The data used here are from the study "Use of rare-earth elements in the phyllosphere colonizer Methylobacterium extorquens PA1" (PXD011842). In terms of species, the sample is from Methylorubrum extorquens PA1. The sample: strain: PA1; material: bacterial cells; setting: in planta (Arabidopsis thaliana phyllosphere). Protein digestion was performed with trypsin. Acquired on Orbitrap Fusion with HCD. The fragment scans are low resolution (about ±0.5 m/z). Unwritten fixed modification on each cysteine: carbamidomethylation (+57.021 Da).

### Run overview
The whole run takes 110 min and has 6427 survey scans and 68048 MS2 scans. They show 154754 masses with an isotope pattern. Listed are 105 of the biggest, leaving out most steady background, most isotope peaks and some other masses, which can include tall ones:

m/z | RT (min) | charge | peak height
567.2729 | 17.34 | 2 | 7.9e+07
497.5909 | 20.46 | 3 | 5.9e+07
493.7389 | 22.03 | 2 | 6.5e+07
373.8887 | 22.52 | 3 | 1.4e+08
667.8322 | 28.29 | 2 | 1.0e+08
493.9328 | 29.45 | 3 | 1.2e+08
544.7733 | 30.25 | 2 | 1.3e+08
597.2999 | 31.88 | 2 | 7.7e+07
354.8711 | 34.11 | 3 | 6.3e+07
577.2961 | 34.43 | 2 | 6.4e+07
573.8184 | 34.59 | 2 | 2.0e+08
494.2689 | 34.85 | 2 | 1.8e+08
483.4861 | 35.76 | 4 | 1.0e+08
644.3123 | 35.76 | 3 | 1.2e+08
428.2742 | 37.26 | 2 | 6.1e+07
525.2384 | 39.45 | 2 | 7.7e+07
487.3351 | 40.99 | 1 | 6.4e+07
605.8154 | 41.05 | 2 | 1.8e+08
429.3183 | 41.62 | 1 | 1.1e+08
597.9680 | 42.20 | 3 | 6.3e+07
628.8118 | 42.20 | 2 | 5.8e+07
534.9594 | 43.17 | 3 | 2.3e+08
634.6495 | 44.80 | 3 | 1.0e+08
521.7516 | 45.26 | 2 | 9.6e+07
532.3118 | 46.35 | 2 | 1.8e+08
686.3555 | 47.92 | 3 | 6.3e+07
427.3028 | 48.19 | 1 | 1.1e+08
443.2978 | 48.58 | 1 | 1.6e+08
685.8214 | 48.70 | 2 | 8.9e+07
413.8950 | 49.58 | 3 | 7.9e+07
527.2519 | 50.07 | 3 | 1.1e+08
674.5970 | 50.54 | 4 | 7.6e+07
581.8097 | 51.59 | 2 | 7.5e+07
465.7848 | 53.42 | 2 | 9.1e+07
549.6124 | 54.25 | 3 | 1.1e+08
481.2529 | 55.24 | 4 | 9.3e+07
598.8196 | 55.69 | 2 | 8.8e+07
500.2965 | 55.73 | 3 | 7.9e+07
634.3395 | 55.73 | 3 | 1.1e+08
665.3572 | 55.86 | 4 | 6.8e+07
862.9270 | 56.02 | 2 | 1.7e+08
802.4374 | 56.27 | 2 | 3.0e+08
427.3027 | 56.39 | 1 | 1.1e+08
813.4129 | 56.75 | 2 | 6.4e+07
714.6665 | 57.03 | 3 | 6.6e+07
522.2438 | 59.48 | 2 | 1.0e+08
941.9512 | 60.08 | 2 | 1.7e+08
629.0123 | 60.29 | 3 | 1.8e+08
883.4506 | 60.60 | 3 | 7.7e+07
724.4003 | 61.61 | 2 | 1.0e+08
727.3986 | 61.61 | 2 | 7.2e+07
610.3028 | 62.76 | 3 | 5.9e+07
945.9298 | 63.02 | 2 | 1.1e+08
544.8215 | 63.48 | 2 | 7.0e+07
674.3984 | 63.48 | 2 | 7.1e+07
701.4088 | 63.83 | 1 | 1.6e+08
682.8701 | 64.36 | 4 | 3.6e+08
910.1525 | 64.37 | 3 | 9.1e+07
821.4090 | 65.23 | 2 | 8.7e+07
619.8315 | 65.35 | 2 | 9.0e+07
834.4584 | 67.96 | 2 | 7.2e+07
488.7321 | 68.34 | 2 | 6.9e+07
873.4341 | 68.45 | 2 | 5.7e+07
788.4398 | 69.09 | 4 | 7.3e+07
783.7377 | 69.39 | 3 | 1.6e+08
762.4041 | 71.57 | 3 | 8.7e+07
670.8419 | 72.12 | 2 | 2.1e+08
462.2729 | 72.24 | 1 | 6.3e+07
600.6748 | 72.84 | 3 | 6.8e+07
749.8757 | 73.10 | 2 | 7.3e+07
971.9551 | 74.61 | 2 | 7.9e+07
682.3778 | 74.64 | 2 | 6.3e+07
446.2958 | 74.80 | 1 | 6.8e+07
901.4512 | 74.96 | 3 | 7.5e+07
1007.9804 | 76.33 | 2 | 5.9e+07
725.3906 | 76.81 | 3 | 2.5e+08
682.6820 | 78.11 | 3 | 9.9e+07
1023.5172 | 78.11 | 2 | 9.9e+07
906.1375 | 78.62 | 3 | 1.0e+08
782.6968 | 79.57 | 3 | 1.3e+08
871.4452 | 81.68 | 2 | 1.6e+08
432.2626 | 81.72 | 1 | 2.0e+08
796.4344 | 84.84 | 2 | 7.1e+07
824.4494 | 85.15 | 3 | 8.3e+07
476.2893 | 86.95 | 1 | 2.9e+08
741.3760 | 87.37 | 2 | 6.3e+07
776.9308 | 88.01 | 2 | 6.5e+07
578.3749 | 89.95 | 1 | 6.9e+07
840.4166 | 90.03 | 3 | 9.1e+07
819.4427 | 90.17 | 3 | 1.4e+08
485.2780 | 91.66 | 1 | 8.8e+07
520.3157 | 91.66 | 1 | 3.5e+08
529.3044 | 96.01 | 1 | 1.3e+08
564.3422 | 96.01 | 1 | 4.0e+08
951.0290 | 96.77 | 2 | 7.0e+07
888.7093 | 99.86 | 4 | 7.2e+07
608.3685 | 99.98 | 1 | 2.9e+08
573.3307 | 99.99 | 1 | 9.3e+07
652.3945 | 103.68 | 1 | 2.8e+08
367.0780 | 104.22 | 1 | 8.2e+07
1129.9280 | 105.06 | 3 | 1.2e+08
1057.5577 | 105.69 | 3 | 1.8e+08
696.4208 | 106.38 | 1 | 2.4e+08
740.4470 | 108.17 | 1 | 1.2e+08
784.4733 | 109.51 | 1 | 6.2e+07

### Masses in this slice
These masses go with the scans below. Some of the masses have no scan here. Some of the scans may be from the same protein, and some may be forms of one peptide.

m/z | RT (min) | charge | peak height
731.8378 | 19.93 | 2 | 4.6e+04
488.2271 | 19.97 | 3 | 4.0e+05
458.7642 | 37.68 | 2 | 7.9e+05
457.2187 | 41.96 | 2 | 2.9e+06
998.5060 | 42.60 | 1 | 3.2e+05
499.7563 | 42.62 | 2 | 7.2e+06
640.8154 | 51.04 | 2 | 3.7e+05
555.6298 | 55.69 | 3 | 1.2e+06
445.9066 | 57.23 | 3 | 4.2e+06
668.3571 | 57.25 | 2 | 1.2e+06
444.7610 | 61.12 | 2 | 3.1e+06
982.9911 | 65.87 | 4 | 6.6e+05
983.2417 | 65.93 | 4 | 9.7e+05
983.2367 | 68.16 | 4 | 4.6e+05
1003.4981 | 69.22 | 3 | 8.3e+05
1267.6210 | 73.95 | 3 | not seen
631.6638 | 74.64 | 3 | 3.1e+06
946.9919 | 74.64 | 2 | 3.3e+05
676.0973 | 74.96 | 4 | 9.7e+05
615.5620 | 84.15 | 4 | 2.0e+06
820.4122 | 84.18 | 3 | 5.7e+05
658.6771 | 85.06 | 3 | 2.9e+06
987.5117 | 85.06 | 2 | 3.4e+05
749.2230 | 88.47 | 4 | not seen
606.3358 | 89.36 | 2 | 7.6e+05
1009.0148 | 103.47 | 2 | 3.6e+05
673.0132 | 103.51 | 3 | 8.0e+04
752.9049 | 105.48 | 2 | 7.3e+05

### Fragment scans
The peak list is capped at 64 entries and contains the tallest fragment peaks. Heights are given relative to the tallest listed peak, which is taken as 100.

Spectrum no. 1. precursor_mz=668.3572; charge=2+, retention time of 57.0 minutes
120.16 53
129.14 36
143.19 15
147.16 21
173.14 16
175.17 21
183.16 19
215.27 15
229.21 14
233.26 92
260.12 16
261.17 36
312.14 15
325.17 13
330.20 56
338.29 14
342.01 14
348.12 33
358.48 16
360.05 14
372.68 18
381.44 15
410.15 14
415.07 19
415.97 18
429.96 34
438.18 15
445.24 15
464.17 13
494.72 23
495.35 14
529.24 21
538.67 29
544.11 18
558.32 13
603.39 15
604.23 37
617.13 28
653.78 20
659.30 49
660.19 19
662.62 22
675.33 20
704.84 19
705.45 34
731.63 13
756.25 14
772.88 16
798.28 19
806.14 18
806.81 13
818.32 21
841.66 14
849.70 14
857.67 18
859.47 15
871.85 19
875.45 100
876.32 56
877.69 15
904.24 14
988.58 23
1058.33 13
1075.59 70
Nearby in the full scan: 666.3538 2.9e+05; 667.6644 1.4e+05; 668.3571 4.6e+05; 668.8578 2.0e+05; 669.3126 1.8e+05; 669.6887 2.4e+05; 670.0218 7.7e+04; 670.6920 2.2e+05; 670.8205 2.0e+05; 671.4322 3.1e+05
Annotated peaks: y7 875.45; a2 233.26; y9 1075.59; y7 13C 876.32; b3-18 330.20; parent-18(2+) 659.30; y4 604.23; b2 261.17; y5 705.45; b3 348.12; y8 988.58; y1 175.17; y6 818.32; y2 312.14; a6 603.39
Possible peptides:
1. FLSLGLTYEHR | confident, 99%

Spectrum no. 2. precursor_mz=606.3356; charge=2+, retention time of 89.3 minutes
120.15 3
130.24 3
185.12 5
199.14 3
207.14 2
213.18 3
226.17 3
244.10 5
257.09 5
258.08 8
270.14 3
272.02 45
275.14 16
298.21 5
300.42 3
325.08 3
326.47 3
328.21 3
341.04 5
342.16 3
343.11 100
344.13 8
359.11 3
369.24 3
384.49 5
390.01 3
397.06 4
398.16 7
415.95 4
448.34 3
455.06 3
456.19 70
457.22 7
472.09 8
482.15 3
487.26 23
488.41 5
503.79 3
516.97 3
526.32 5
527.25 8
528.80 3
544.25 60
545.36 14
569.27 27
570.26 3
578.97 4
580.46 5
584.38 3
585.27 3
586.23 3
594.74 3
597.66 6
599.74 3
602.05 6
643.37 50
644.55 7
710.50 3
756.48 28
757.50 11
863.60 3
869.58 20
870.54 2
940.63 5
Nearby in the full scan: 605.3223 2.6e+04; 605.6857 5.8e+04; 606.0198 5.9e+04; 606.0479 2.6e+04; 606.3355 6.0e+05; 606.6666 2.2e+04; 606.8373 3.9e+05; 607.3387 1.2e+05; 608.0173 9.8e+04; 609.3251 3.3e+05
Annotated peaks: b3 343.11; b4 456.19; y5 544.25; y6 643.37; b2 272.02; y7 756.48; b5 569.27; y4 487.26; y8 869.58; y2 275.14; y5 13C 545.36; y7 13C 757.50; y2-17 258.08; b4 13C 457.22; y6 13C 644.55; y4 13C 488.41; y5-18 526.32; a2 244.10; b3-18 325.08; b5 13C 570.26; y8 13C 870.54
Possible peptides:
1. [Carbamyl]-DLALLVGPDQK | fairly confident, 85%
2. another sequence or form | doubtful, 15%

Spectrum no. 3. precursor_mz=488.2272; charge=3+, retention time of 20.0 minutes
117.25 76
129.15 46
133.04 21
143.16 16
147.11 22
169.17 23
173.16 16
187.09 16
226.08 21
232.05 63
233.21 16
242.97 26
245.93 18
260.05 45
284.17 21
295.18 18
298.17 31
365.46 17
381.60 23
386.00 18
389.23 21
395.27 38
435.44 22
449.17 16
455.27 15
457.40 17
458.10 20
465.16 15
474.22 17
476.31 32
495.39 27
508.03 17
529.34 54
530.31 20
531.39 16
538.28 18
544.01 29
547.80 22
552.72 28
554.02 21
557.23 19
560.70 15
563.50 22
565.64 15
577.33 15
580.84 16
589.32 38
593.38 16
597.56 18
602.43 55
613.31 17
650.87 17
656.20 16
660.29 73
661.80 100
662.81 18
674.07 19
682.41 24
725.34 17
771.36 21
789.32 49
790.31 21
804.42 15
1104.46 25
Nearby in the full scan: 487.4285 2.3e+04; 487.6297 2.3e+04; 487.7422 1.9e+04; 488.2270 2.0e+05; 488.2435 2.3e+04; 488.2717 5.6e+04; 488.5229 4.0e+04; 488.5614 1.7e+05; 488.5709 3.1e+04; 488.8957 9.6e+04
Annotated peaks: y6 660.29; a2 232.05; y11(2+) 602.43; y7 789.32; y1-18 129.15; b2 260.05; y5 589.32; y3 or y7(2+) 395.27; y10(2+) 552.72; y9(2+) 495.39; y10 1104.46; y12(2+) 682.41; y1 147.11; y7-18 771.36; y7 13C 790.31; b5-18 557.23; y5(2+) 295.18; b4 474.22; b9-18(2+) 457.40; y11-18(2+) 593.38
Possible peptides:
1. VCVDTVEAGHM[Oxidation]TK | confident, 99%

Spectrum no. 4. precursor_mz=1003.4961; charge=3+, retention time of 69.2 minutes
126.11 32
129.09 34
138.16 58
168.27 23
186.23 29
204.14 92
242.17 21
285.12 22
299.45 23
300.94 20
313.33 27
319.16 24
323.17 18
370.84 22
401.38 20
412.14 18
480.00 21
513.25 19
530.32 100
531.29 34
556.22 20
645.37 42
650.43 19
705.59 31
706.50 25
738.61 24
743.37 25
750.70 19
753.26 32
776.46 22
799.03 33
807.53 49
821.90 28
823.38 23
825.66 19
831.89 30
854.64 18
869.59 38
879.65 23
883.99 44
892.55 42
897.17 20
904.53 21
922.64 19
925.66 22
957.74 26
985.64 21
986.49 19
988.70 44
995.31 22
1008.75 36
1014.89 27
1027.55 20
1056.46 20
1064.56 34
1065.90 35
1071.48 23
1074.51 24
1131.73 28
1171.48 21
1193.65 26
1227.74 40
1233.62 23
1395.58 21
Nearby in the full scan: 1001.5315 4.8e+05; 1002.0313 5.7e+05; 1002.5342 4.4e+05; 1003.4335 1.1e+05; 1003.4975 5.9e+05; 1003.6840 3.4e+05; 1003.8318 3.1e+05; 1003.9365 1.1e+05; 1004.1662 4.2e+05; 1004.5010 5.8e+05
Annotated peaks: y5 530.32; y2 204.14; y7 807.53; b8 869.59; y10 1064.56; y5 13C 531.29; y1-18 129.09; y2-18 186.23; a3 or b6(2+) 313.33; y11 1193.65; b7 738.61; y3 319.16; b2 242.17; y5-17 513.25
Possible peptides:
1. KLVGVQIMQAGTPSSNGFEGSLYNPNDGK | fairly confident, 90%

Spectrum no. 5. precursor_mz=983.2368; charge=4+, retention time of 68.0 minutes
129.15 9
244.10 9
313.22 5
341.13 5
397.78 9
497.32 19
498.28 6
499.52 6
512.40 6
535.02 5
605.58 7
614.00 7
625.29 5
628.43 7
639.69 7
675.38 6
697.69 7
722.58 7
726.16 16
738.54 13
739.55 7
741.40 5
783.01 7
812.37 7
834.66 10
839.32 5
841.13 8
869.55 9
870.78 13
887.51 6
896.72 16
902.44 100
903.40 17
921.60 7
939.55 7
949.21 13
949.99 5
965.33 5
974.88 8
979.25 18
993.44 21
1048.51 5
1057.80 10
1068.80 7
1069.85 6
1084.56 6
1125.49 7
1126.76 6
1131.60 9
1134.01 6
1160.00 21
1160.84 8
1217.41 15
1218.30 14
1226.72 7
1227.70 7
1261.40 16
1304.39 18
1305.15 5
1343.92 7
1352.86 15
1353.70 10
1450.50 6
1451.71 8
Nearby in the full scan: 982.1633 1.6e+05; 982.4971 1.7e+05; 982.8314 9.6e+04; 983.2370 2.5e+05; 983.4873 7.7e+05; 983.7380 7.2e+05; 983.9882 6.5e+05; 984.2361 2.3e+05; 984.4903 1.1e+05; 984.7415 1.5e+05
Annotated peaks: y26(3+) 902.44; y19(2+) 993.44; y22(2+) 1160.00; b5 497.32; y25(2+) 1304.39; y14(2+) 726.16; y23(2+) 1217.41; y26(2+) 1352.86; b7 738.54; y13 1353.70; y20(2+) 1057.80; y21(2+) 1131.60; b8 869.55; y1-18 129.15; y2 244.10; b12(2+) 614.00; b12 1226.72; b7 13C 739.55; y9 939.55; b9(2+) 499.52; b5 13C 498.28; y7 675.38; b6 625.29; b3 341.13
Possible peptides:
1. KLVGVQIMQAGTPSSNGFEGSLYN[Deamidated]PNDGKTYSGSVTPK | tentative, 45%
2. KLVGVQIMQAGTPSSNGFEGSLYNPN[Deamidated]DGKTYSGSVTPK | doubtful, 30%
3. KLVGVQIMQAGTPSSN[Deamidated]GFEGSLYNPNDGKTYSGSVTPK | doubtful, 5%
4. another sequence or form | doubtful, 20%

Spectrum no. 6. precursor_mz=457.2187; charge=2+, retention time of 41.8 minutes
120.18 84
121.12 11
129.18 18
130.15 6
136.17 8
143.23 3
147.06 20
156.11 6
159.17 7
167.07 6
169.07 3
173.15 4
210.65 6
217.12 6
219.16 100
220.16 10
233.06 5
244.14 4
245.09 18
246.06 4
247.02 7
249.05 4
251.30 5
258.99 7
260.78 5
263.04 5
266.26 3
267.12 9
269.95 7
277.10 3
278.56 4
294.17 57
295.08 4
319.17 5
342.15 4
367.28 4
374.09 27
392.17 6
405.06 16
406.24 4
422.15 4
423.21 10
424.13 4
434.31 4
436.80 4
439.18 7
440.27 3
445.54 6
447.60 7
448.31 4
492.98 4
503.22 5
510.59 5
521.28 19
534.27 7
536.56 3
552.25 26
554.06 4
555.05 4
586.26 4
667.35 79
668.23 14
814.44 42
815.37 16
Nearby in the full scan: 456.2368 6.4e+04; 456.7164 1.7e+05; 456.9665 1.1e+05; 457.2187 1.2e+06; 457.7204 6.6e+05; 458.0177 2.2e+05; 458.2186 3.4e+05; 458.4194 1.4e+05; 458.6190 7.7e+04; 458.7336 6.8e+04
Annotated peaks: a2 219.16; F immonium 120.18; y5 667.35; y2 294.17; y6 814.44; y4 552.25; y1 147.06; y1-18 129.18; y6 13C 815.37; y5 13C 668.23; y3 423.21; y4-18 534.27; y3 13C 424.13
Possible peptides:
1. VFDEEFK | confident, 99%

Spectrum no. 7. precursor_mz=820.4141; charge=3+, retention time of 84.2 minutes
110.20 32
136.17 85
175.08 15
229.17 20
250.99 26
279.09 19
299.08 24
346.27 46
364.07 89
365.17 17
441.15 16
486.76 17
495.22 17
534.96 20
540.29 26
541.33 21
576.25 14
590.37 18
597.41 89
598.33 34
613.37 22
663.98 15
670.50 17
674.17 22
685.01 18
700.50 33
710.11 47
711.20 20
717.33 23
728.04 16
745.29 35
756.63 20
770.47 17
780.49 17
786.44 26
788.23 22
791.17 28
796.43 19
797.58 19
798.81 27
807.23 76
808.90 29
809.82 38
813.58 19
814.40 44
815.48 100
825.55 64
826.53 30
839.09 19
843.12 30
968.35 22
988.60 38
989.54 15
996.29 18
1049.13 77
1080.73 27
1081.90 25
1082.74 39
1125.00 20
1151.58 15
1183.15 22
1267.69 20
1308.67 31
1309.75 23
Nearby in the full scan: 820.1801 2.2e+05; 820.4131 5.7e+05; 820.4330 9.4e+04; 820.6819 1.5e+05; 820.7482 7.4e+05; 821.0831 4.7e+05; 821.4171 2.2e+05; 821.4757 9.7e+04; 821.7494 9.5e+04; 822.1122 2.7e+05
Annotated peaks: y5 or b10(2+) 597.41; b3 364.07; Y immonium 136.17; y7 825.55; b3-18 346.27; parent-18(3+) 814.40; y8 988.60; y18(3+) 745.29; H immonium 110.20; b11 1308.67; y7 13C 826.53; b13-18(2+) 808.90; b9 1080.73; y4 540.29; b11 13C 1309.75; b3 13C 365.17; y3 441.15; y8 13C 989.54; y9 1151.58; y1 175.08; y9(2+) 576.25
Possible peptides:
1. LIHPYLDLDLDYYDLGVEHR | confident, 99%

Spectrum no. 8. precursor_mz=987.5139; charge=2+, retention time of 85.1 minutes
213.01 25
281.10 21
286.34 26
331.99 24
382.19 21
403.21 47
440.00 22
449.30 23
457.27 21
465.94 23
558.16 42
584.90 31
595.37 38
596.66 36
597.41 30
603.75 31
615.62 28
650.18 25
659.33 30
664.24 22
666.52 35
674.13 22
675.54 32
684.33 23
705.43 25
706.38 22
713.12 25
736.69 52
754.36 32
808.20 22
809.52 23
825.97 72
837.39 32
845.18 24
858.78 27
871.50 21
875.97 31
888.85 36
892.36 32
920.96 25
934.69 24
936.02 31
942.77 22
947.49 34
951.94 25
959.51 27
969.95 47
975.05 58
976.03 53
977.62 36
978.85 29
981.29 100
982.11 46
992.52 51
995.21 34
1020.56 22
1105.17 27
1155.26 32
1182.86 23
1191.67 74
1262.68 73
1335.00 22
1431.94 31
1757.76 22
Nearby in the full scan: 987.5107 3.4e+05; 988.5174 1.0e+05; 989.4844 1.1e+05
Annotated peaks: y10 1191.67; y11 1262.68; b6-18 595.37; y10(2+) 596.66; y5 675.54; y2-17 286.34; a7 684.33
Possible peptides:
1. GPDTIEVAGCVLSVLCKR | tentative, 60%
2. RMREAVQSGLTAEAAVER | doubtful, 10%
3. another sequence or form | doubtful, 30%

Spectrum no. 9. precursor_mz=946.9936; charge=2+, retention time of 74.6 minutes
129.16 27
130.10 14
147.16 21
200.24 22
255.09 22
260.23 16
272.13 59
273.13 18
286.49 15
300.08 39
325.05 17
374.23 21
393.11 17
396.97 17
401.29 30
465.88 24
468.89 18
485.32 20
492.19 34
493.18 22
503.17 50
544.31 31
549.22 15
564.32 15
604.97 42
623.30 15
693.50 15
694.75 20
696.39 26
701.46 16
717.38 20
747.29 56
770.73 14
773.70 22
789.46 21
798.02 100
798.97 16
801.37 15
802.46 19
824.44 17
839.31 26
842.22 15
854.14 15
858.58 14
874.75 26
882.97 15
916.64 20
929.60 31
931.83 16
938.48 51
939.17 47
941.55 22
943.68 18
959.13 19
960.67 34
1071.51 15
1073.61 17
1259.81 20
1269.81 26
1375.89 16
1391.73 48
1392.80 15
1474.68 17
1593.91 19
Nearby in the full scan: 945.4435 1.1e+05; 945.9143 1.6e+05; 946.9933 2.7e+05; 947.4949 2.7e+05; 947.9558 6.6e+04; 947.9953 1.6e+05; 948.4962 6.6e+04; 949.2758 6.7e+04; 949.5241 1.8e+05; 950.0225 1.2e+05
Annotated peaks: a2 272.13; y13(2+) 747.29; parent-18(2+) 938.48; y4 503.17; y12 1391.73; b2 300.08; y8 960.67; b3 401.29; y1-18 129.16; y1 147.16; y3 374.23; y6 717.38; y14 1593.91; b7-18 802.46; y9 1073.61; y13-18 1474.68; y2 260.23; y15(2+) 854.14; y12 13C 1392.80
Possible peptides:
1. WLTTNGFLDKVDENLK | confident, 99%

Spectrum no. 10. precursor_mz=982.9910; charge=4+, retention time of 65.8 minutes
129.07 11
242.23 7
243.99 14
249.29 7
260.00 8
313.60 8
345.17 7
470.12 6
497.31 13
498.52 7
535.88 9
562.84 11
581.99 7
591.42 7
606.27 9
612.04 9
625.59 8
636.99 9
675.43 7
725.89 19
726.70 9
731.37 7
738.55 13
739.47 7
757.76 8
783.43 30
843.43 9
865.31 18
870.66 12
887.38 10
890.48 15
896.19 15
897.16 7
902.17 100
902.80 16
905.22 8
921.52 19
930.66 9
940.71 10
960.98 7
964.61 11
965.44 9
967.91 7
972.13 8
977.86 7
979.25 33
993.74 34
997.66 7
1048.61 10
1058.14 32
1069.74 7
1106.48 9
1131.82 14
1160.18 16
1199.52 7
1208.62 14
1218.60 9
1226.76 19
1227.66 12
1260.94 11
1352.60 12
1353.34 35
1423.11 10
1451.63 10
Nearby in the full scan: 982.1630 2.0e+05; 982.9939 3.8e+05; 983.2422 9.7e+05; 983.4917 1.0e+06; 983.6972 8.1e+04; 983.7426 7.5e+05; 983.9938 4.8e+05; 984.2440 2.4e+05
Annotated peaks: y26(3+) 902.17; y13 1353.34; y14(2+) 725.89; b12 1226.76; y2 243.99; b12-18 1208.62; b5 497.31; b7 738.55; b12 13C 1227.66; y26(2+) 1352.60; y1-18 129.07; y11(2+) 562.84; y18(2+) or b19-17(2+) 964.61; y20-18(2+) 1048.61; y11-18 1106.48; b6 625.59; b7 13C 739.47; b5(2+) 249.29; y7 675.43; b2 242.23; y3 345.17; y9(2+) 470.12
Possible peptides:
1. KLVGVQIMQAGTPSSNGFEGSLYNPNDGKTYSGSVTPK | fairly confident, 90%

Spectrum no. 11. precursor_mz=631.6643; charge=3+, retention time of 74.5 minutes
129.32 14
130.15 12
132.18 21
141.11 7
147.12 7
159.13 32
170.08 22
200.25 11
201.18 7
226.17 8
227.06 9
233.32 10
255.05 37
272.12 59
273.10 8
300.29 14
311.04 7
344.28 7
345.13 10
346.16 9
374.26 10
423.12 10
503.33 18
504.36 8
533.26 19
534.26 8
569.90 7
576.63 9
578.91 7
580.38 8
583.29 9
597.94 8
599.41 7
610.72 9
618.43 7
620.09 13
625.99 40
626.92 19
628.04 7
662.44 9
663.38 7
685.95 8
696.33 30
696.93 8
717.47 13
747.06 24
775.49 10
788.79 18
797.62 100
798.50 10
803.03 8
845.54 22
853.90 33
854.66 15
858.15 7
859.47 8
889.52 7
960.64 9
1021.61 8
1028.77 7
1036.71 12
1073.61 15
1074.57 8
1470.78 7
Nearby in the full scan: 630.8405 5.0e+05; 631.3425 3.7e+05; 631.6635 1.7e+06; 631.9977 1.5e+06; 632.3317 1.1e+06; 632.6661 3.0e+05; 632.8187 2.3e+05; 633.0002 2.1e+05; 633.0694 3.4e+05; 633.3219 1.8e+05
Same neutral mass as scan 9, in a different charge state and at about the same time. Shared peaks include scan 9's y1, y3, y4, y6, y8, y9, y13(2+) and y15(2+).
Annotated peaks: y14(2+) 797.62; a2 272.12; parent-18(3+) 625.99; y15(2+) 853.90; W immonium 159.13; y12(2+) or b12(2+) 696.33; y13(2+) 747.06; y7 845.54; y4 503.33; y9 1073.61; b2 300.29; y6 717.47; y3 374.26; y8 960.64; y10(2+) 610.72; y4 13C 504.36; y9 13C 1074.57; y5 618.43; y15(3+) 569.90; y1 147.12; b5-17 599.41
Possible peptides:
1. WLTTNGFLDKVDENLK | confident, 99%

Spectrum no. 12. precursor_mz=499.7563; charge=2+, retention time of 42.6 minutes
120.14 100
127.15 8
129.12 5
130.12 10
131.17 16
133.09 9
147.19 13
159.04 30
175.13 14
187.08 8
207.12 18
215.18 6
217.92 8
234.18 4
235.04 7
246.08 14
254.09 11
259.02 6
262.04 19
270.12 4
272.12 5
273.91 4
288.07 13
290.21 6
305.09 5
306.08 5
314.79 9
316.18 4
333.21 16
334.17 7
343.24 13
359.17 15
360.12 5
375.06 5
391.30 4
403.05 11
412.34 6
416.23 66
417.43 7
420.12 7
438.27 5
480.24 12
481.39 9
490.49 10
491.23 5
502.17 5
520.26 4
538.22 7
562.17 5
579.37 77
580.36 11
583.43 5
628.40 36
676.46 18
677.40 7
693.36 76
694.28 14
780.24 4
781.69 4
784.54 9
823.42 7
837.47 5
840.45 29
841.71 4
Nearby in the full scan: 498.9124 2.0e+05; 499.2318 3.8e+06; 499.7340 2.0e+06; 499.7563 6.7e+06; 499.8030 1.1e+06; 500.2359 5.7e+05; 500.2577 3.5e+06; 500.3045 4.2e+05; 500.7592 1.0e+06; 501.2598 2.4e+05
Annotated peaks: F immonium 120.14; y5 579.37; y6 693.36; y4 416.23; b2 159.04; y7 840.45; a2 131.17; y3 359.17; y2 246.08; y6 13C 694.28; y1 175.13; b3-18 288.07; y5 13C 580.36; b4-17 403.05; b4 420.12; y7-17 823.42; y4 13C 417.43; y5(2+) 290.21; y3 13C 360.12; b3 306.08
Possible peptides:
1. ASFNYGLAR | confident, 99%

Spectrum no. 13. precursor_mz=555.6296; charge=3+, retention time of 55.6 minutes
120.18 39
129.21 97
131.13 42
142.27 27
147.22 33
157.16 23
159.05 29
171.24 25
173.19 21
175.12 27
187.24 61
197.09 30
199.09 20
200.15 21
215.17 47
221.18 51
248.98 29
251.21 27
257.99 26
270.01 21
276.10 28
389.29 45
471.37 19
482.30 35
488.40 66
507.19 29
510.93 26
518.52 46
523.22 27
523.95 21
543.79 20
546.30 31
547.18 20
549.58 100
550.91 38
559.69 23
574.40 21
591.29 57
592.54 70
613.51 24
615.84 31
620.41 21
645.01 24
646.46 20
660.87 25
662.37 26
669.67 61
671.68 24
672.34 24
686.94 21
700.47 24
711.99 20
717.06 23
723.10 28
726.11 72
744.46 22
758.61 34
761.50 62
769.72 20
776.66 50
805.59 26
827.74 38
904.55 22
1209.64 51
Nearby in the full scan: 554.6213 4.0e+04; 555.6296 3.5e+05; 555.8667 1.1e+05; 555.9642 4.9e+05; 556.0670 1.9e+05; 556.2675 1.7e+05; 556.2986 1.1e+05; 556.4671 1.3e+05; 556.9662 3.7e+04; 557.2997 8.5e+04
Annotated peaks: y1-18 129.21; y13(2+) 726.11; y4 488.40; y7 761.50; y12(2+) 669.67; a2 187.24; y11 1209.64; y14(2+) 776.66; b2 215.17; y3 389.29; F immonium 120.18; y1 147.22; y2 276.10; y13-18(2+) 717.06; y7-17 744.46; b8 904.55; y6 646.46; y4-17 471.37
Possible peptides:
1. LTIKFEGDDGTVIEK | confident, 99%

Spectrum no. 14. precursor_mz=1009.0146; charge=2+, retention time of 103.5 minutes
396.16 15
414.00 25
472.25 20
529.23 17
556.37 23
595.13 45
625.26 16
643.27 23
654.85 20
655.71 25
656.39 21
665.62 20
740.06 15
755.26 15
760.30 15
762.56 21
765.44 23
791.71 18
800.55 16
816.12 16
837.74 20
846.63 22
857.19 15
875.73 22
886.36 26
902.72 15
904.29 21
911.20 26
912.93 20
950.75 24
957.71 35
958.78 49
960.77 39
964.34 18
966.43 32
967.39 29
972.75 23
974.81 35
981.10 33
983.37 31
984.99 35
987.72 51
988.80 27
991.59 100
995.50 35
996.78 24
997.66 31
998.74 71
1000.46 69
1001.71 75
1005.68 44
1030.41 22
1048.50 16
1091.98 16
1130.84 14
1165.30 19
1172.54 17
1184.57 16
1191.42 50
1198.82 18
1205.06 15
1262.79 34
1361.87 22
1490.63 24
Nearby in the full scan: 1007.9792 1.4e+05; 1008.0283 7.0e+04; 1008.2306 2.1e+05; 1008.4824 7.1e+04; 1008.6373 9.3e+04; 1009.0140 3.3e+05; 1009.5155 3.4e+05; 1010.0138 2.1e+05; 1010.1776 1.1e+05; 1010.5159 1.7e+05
Annotated peaks: y10 1191.42; y17(2+) 958.78; y8 974.81; y11 1262.79; b4 414.00; y13 1490.63; y7 875.73; y12 1361.87; b6 656.39; y6 762.56; b4-18 396.16; b7 755.26
Possible peptides:
1. [Carbamyl]-GPDTIEVAGCVLSVLCKR | fairly confident, 85%
2. another sequence or form | doubtful, 15%

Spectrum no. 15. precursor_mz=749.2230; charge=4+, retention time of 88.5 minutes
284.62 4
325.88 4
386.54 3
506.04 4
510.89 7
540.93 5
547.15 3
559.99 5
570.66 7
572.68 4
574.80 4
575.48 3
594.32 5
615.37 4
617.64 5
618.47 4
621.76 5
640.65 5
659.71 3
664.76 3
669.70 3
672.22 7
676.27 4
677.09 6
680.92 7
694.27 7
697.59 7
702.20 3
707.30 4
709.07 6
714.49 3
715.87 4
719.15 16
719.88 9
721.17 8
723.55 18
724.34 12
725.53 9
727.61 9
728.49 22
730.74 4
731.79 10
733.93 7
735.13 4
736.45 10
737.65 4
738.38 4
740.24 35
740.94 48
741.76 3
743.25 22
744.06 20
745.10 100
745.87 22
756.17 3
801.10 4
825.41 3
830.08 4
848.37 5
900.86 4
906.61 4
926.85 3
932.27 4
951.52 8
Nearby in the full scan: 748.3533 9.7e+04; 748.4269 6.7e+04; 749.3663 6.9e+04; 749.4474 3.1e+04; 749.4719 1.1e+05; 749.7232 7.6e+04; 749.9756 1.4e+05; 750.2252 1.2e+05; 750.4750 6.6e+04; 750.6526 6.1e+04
Annotated peaks: none made
Possible peptides: no confident match

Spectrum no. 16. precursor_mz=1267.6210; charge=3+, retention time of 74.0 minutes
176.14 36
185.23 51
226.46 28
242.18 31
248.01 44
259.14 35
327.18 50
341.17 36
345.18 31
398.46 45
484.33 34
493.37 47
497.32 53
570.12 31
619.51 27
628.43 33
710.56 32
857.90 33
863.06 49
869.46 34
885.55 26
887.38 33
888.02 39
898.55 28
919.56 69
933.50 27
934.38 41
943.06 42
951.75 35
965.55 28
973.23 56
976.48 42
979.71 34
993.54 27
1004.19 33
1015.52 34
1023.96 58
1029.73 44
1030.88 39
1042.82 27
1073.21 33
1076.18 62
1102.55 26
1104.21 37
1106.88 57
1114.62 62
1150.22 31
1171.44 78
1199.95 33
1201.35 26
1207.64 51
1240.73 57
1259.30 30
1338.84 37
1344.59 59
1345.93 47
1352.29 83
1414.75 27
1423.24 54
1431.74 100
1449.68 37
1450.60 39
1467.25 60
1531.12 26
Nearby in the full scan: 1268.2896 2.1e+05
Annotated peaks: y26(2+) 1352.29; b5 497.32; a2 185.23; y14 1450.60; b8 869.46; a3 242.18; y3 345.18; y30(2+) 1531.12; y32(3+) 1102.55
Possible peptides:
1. LVGVQIMQAGTPSSNGFEGSLYNPNDGKTYSGSVTPK | tentative, 50%
2. another sequence or form | tentative, 50%

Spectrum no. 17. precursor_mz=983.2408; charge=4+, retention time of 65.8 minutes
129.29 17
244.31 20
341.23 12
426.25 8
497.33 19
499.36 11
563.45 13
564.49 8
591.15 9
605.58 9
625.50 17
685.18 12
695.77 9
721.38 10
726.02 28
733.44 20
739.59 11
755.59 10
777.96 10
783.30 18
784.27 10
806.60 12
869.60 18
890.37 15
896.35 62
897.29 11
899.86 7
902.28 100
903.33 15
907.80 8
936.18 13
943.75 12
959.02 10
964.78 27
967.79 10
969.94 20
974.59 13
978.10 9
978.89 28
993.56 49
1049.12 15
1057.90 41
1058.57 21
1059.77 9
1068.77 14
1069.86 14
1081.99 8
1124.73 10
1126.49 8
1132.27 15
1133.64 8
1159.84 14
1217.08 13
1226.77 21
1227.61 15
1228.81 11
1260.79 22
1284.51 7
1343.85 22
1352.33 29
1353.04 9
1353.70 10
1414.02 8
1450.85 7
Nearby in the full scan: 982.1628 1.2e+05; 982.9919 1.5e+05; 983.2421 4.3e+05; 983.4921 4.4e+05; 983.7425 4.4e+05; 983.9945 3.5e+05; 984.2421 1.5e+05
Compared with scan 10, this peptide measures about 1.00 Da heavier. The peaks in common include that scan's b5, b6, b12, y2, y13, y14(2+), y26(2+) and y26(3+).
Annotated peaks: y26(3+) 902.28; y26-18(3+) 896.35; y19(2+) 993.56; y20(2+) 1057.90; y14(2+) 726.02; y24(2+) 1260.79; y26-18(2+) 1343.85; b12 1226.77; y2 244.31; b5 497.33; b8 869.60; b6 625.50; b12 13C 1227.61; y20-18(2+) 1049.12; b10 1068.77; y23(2+) 1217.08; b16(2+) 806.60; b3 341.23; b9(2+) 499.36; y11 1124.73; y13 1353.70; y26(2+) 1353.04; y4-18 426.25; y14 1450.85
Possible peptides:
1. KLVGVQIMQAGTPSSNGFEGSLYN[Deamidated]PNDGKTYSGSVTPK | fairly confident, 85%
2. KLVGVQIMQAGTPSSNGFEGSLYNPNDGKTYSGSVTPK as its M+1 isotope | doubtful, 5%

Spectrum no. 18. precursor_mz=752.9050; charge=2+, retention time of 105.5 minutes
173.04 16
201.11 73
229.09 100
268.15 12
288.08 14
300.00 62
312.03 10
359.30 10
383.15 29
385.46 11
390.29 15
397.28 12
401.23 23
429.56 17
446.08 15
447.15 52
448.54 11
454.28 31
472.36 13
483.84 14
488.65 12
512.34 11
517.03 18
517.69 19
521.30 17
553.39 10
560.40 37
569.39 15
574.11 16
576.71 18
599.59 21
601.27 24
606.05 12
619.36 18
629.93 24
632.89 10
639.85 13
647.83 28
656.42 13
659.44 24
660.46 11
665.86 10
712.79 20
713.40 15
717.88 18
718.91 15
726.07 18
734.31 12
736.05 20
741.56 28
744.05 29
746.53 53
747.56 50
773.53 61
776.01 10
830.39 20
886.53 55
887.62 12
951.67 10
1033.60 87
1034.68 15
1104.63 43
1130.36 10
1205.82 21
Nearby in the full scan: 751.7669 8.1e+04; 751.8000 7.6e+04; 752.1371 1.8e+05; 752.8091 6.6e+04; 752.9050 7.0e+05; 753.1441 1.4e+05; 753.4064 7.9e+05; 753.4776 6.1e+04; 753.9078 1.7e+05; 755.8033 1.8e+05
Annotated peaks: b2 229.09; b8 1033.60; a2 201.11; y6 773.53; y7 886.53; a4 or y4-18 454.28; parent-18(2+) 744.05; b5-18 601.27; b7-17 830.39; b5 619.36; b8 13C 1034.68; y4 472.36; y7 13C 887.62; b3 385.46; y8(2+) 512.34
Possible peptides:
1. VERPHLDWPLSR | fairly confident, 85%
2. another sequence or form | doubtful, 15%

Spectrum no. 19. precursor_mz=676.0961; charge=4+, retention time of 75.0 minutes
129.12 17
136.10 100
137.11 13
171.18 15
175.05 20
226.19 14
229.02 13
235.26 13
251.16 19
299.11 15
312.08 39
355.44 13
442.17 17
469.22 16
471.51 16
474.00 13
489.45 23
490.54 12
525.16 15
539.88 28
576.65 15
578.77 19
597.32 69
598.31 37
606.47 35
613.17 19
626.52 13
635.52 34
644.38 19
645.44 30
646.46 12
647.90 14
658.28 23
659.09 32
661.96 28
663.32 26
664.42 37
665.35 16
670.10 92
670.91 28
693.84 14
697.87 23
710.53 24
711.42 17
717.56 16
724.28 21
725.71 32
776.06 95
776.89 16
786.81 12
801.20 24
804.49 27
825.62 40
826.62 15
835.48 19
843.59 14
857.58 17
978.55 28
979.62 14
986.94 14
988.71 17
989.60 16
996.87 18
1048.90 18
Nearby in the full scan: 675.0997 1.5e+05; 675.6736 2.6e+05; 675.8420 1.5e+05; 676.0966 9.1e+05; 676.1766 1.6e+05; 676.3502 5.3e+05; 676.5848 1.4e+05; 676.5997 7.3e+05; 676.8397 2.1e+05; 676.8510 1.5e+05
Relative to scan 7, this peptide measures about 242.13 Da heavier. The peaks in common include scan 7's y1, y7 and y8. Moved by the same mass: scan 7's b3 to 606.47 (b5 here).
Annotated peaks: Y immonium 136.10; b13(2+) 776.06; y5 597.32; y7 825.62; y2 312.08; b5 606.47; b11(2+) 661.96; y13(2+) 804.49; y6 710.53; y1 175.05; y17(2+) 1048.90; b16(2+) 996.87; b14(2+) 857.58; y8 988.71; b4 469.22; y7 13C 826.62; b4(2+) 235.26
Possible peptides:
1. NKLIHPYLDLDLDYYDLGVEHR | confident, 99%

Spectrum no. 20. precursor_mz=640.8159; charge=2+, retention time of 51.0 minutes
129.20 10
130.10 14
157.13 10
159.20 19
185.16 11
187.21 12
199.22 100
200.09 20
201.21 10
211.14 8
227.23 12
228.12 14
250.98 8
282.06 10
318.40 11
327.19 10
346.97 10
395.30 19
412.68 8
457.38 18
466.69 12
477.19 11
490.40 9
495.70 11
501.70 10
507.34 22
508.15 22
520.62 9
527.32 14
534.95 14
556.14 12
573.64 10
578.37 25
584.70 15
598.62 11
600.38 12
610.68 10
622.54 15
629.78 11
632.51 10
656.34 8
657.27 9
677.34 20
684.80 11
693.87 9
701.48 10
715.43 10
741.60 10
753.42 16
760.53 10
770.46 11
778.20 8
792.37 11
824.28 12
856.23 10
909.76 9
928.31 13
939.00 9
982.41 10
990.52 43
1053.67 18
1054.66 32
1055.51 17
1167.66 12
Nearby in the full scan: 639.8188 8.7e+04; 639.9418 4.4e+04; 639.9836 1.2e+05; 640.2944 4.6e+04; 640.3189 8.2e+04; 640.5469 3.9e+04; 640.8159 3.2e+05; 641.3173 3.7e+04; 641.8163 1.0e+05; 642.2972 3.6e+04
Annotated peaks: a2 199.22; y9 1054.66; y5 578.37; y4 507.34; y6 677.34; b4 457.38; y9 13C 1055.51; y1-17 130.10; b2 227.23; y7 824.28; y10 1167.66; y1-18 129.20
Possible peptides:
1. LIDDM[Oxidation]VASCLK | confident, 99%

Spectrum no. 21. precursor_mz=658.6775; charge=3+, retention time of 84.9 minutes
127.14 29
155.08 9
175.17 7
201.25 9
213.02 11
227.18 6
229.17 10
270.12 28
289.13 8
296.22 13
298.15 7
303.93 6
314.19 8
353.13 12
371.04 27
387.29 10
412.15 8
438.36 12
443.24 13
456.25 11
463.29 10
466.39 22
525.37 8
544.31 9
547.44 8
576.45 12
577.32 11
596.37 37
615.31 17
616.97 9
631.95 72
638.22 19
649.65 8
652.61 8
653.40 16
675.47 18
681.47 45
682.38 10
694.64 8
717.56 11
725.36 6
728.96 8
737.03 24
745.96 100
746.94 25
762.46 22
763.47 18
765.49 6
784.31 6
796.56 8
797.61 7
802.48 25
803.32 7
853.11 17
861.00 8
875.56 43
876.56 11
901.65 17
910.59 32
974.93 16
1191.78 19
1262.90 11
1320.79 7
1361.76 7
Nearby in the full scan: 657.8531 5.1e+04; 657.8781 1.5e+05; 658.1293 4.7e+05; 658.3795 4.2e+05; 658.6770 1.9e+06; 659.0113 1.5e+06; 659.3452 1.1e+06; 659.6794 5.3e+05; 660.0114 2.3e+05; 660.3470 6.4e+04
Compared with scan 14, the neutral mass is about 43.00 Da lighter. Recurring here: that scan's y6, y7, y10 and y12.
Annotated peaks: y13(2+) 745.96; y11(2+) 631.95; y12(2+) 681.47; y7 875.56; y10(2+) 596.37; y16(2+) 910.59; a2 127.14; b3 270.12; y14(2+) 802.48; y13-18(2+) 737.03; y6 762.46; y10 1191.78; y5 675.47; y16-18(2+) 901.65; y15(2+) 853.11; b4-18 353.13; y4 576.45; y7(2+) 438.36; y7 13C 876.56; a5 456.25; y3 463.29; b2 155.08; y12 1361.76; y1 175.17; b8-18 765.49
Possible peptides:
1. GPDTIEVAGCVLSVLCKR | confident, 99%

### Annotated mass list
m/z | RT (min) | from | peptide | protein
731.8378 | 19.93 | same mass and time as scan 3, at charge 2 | VCVDTVEAGHM[Oxidation]TK | icd
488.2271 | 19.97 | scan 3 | VCVDTVEAGHM[Oxidation]TK | icd
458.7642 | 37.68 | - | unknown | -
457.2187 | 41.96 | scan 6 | VFDEEFK | icd
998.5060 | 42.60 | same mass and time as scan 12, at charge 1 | ASFNYGLAR | icd
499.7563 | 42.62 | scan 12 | ASFNYGLAR | icd
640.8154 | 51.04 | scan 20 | LIDDM[Oxidation]VASCLK | icd
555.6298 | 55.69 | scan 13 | LTIKFEGDDGTVIEK | icd
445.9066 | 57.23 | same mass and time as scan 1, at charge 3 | FLSLGLTYEHR | icd
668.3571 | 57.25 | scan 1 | FLSLGLTYEHR | icd
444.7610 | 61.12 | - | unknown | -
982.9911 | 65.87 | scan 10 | KLVGVQIMQAGTPSSNGFEGSLYNPNDGKTYSGSVTPK | DUF2147 domain-containing protein (A0AAX3WLX7)
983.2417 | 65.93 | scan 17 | KLVGVQIMQAGTPSSNGFEGSLYN[Deamidated]PNDGKTYSGSVTPK | DUF2147 domain-containing protein (A0AAX3WLX7)
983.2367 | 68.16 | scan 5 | KLVGVQIMQAGTPSSNGFEGSLYN[Deamidated]PNDGKTYSGSVTPK (site uncertain) | DUF2147 domain-containing protein (A0AAX3WLX7)
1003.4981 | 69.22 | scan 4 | KLVGVQIMQAGTPSSNGFEGSLYNPNDGK | DUF2147 domain-containing protein (A0AAX3WLX7)
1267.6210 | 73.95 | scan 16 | LVGVQIMQAGTPSSNGFEGSLYNPNDGKTYSGSVTPK (only a guess) | DUF2147 domain-containing protein (A0AAX3WLX7), if the peptide is right
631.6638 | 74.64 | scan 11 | WLTTNGFLDKVDENLK | icd
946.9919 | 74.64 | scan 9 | WLTTNGFLDKVDENLK | icd
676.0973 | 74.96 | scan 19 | NKLIHPYLDLDLDYYDLGVEHR | icd
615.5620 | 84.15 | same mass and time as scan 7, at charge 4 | LIHPYLDLDLDYYDLGVEHR | icd
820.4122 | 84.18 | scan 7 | LIHPYLDLDLDYYDLGVEHR | icd
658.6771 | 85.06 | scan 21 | GPDTIEVAGCVLSVLCKR | DUF2147 domain-containing protein (A0AAX3WLX7)
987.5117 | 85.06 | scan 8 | GPDTIEVAGCVLSVLCKR (uncertain) | DUF2147 domain-containing protein (A0AAX3WLX7), if the peptide is right
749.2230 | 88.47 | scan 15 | unknown | -
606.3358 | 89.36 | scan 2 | [Carbamyl]-DLALLVGPDQK | icd
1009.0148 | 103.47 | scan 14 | [Carbamyl]-GPDTIEVAGCVLSVLCKR | DUF2147 domain-containing protein (A0AAX3WLX7)
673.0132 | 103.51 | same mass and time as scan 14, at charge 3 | [Carbamyl]-GPDTIEVAGCVLSVLCKR | DUF2147 domain-containing protein (A0AAX3WLX7)
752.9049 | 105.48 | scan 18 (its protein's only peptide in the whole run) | VERPHLDWPLSR | MOSC domain containing protein (B7KQ41) (rests on one peptide)

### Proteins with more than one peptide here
- Scans 1, 2, 3, 6, 7, 9, 11, 12, 13, 19 and 20: 10 peptides of Isocitrate dehydrogenase [NADP] (icd, A0A1S1P833, Methylorubrum extorquens). These scans cover residues 28-49, 152-166, 193-201, 228-234, 237-258 and 360-399 of its 404 residues.
- Scans 4, 5, 10, 14, 17 and 21: 3 peptides of DUF2147 domain-containing protein (KEC54_13420, A0AAX3WLX7, Methylorubrum extorquens). These scans cover residues 85-140 of its 147 residues. Scans 8 and 16 may belong here too.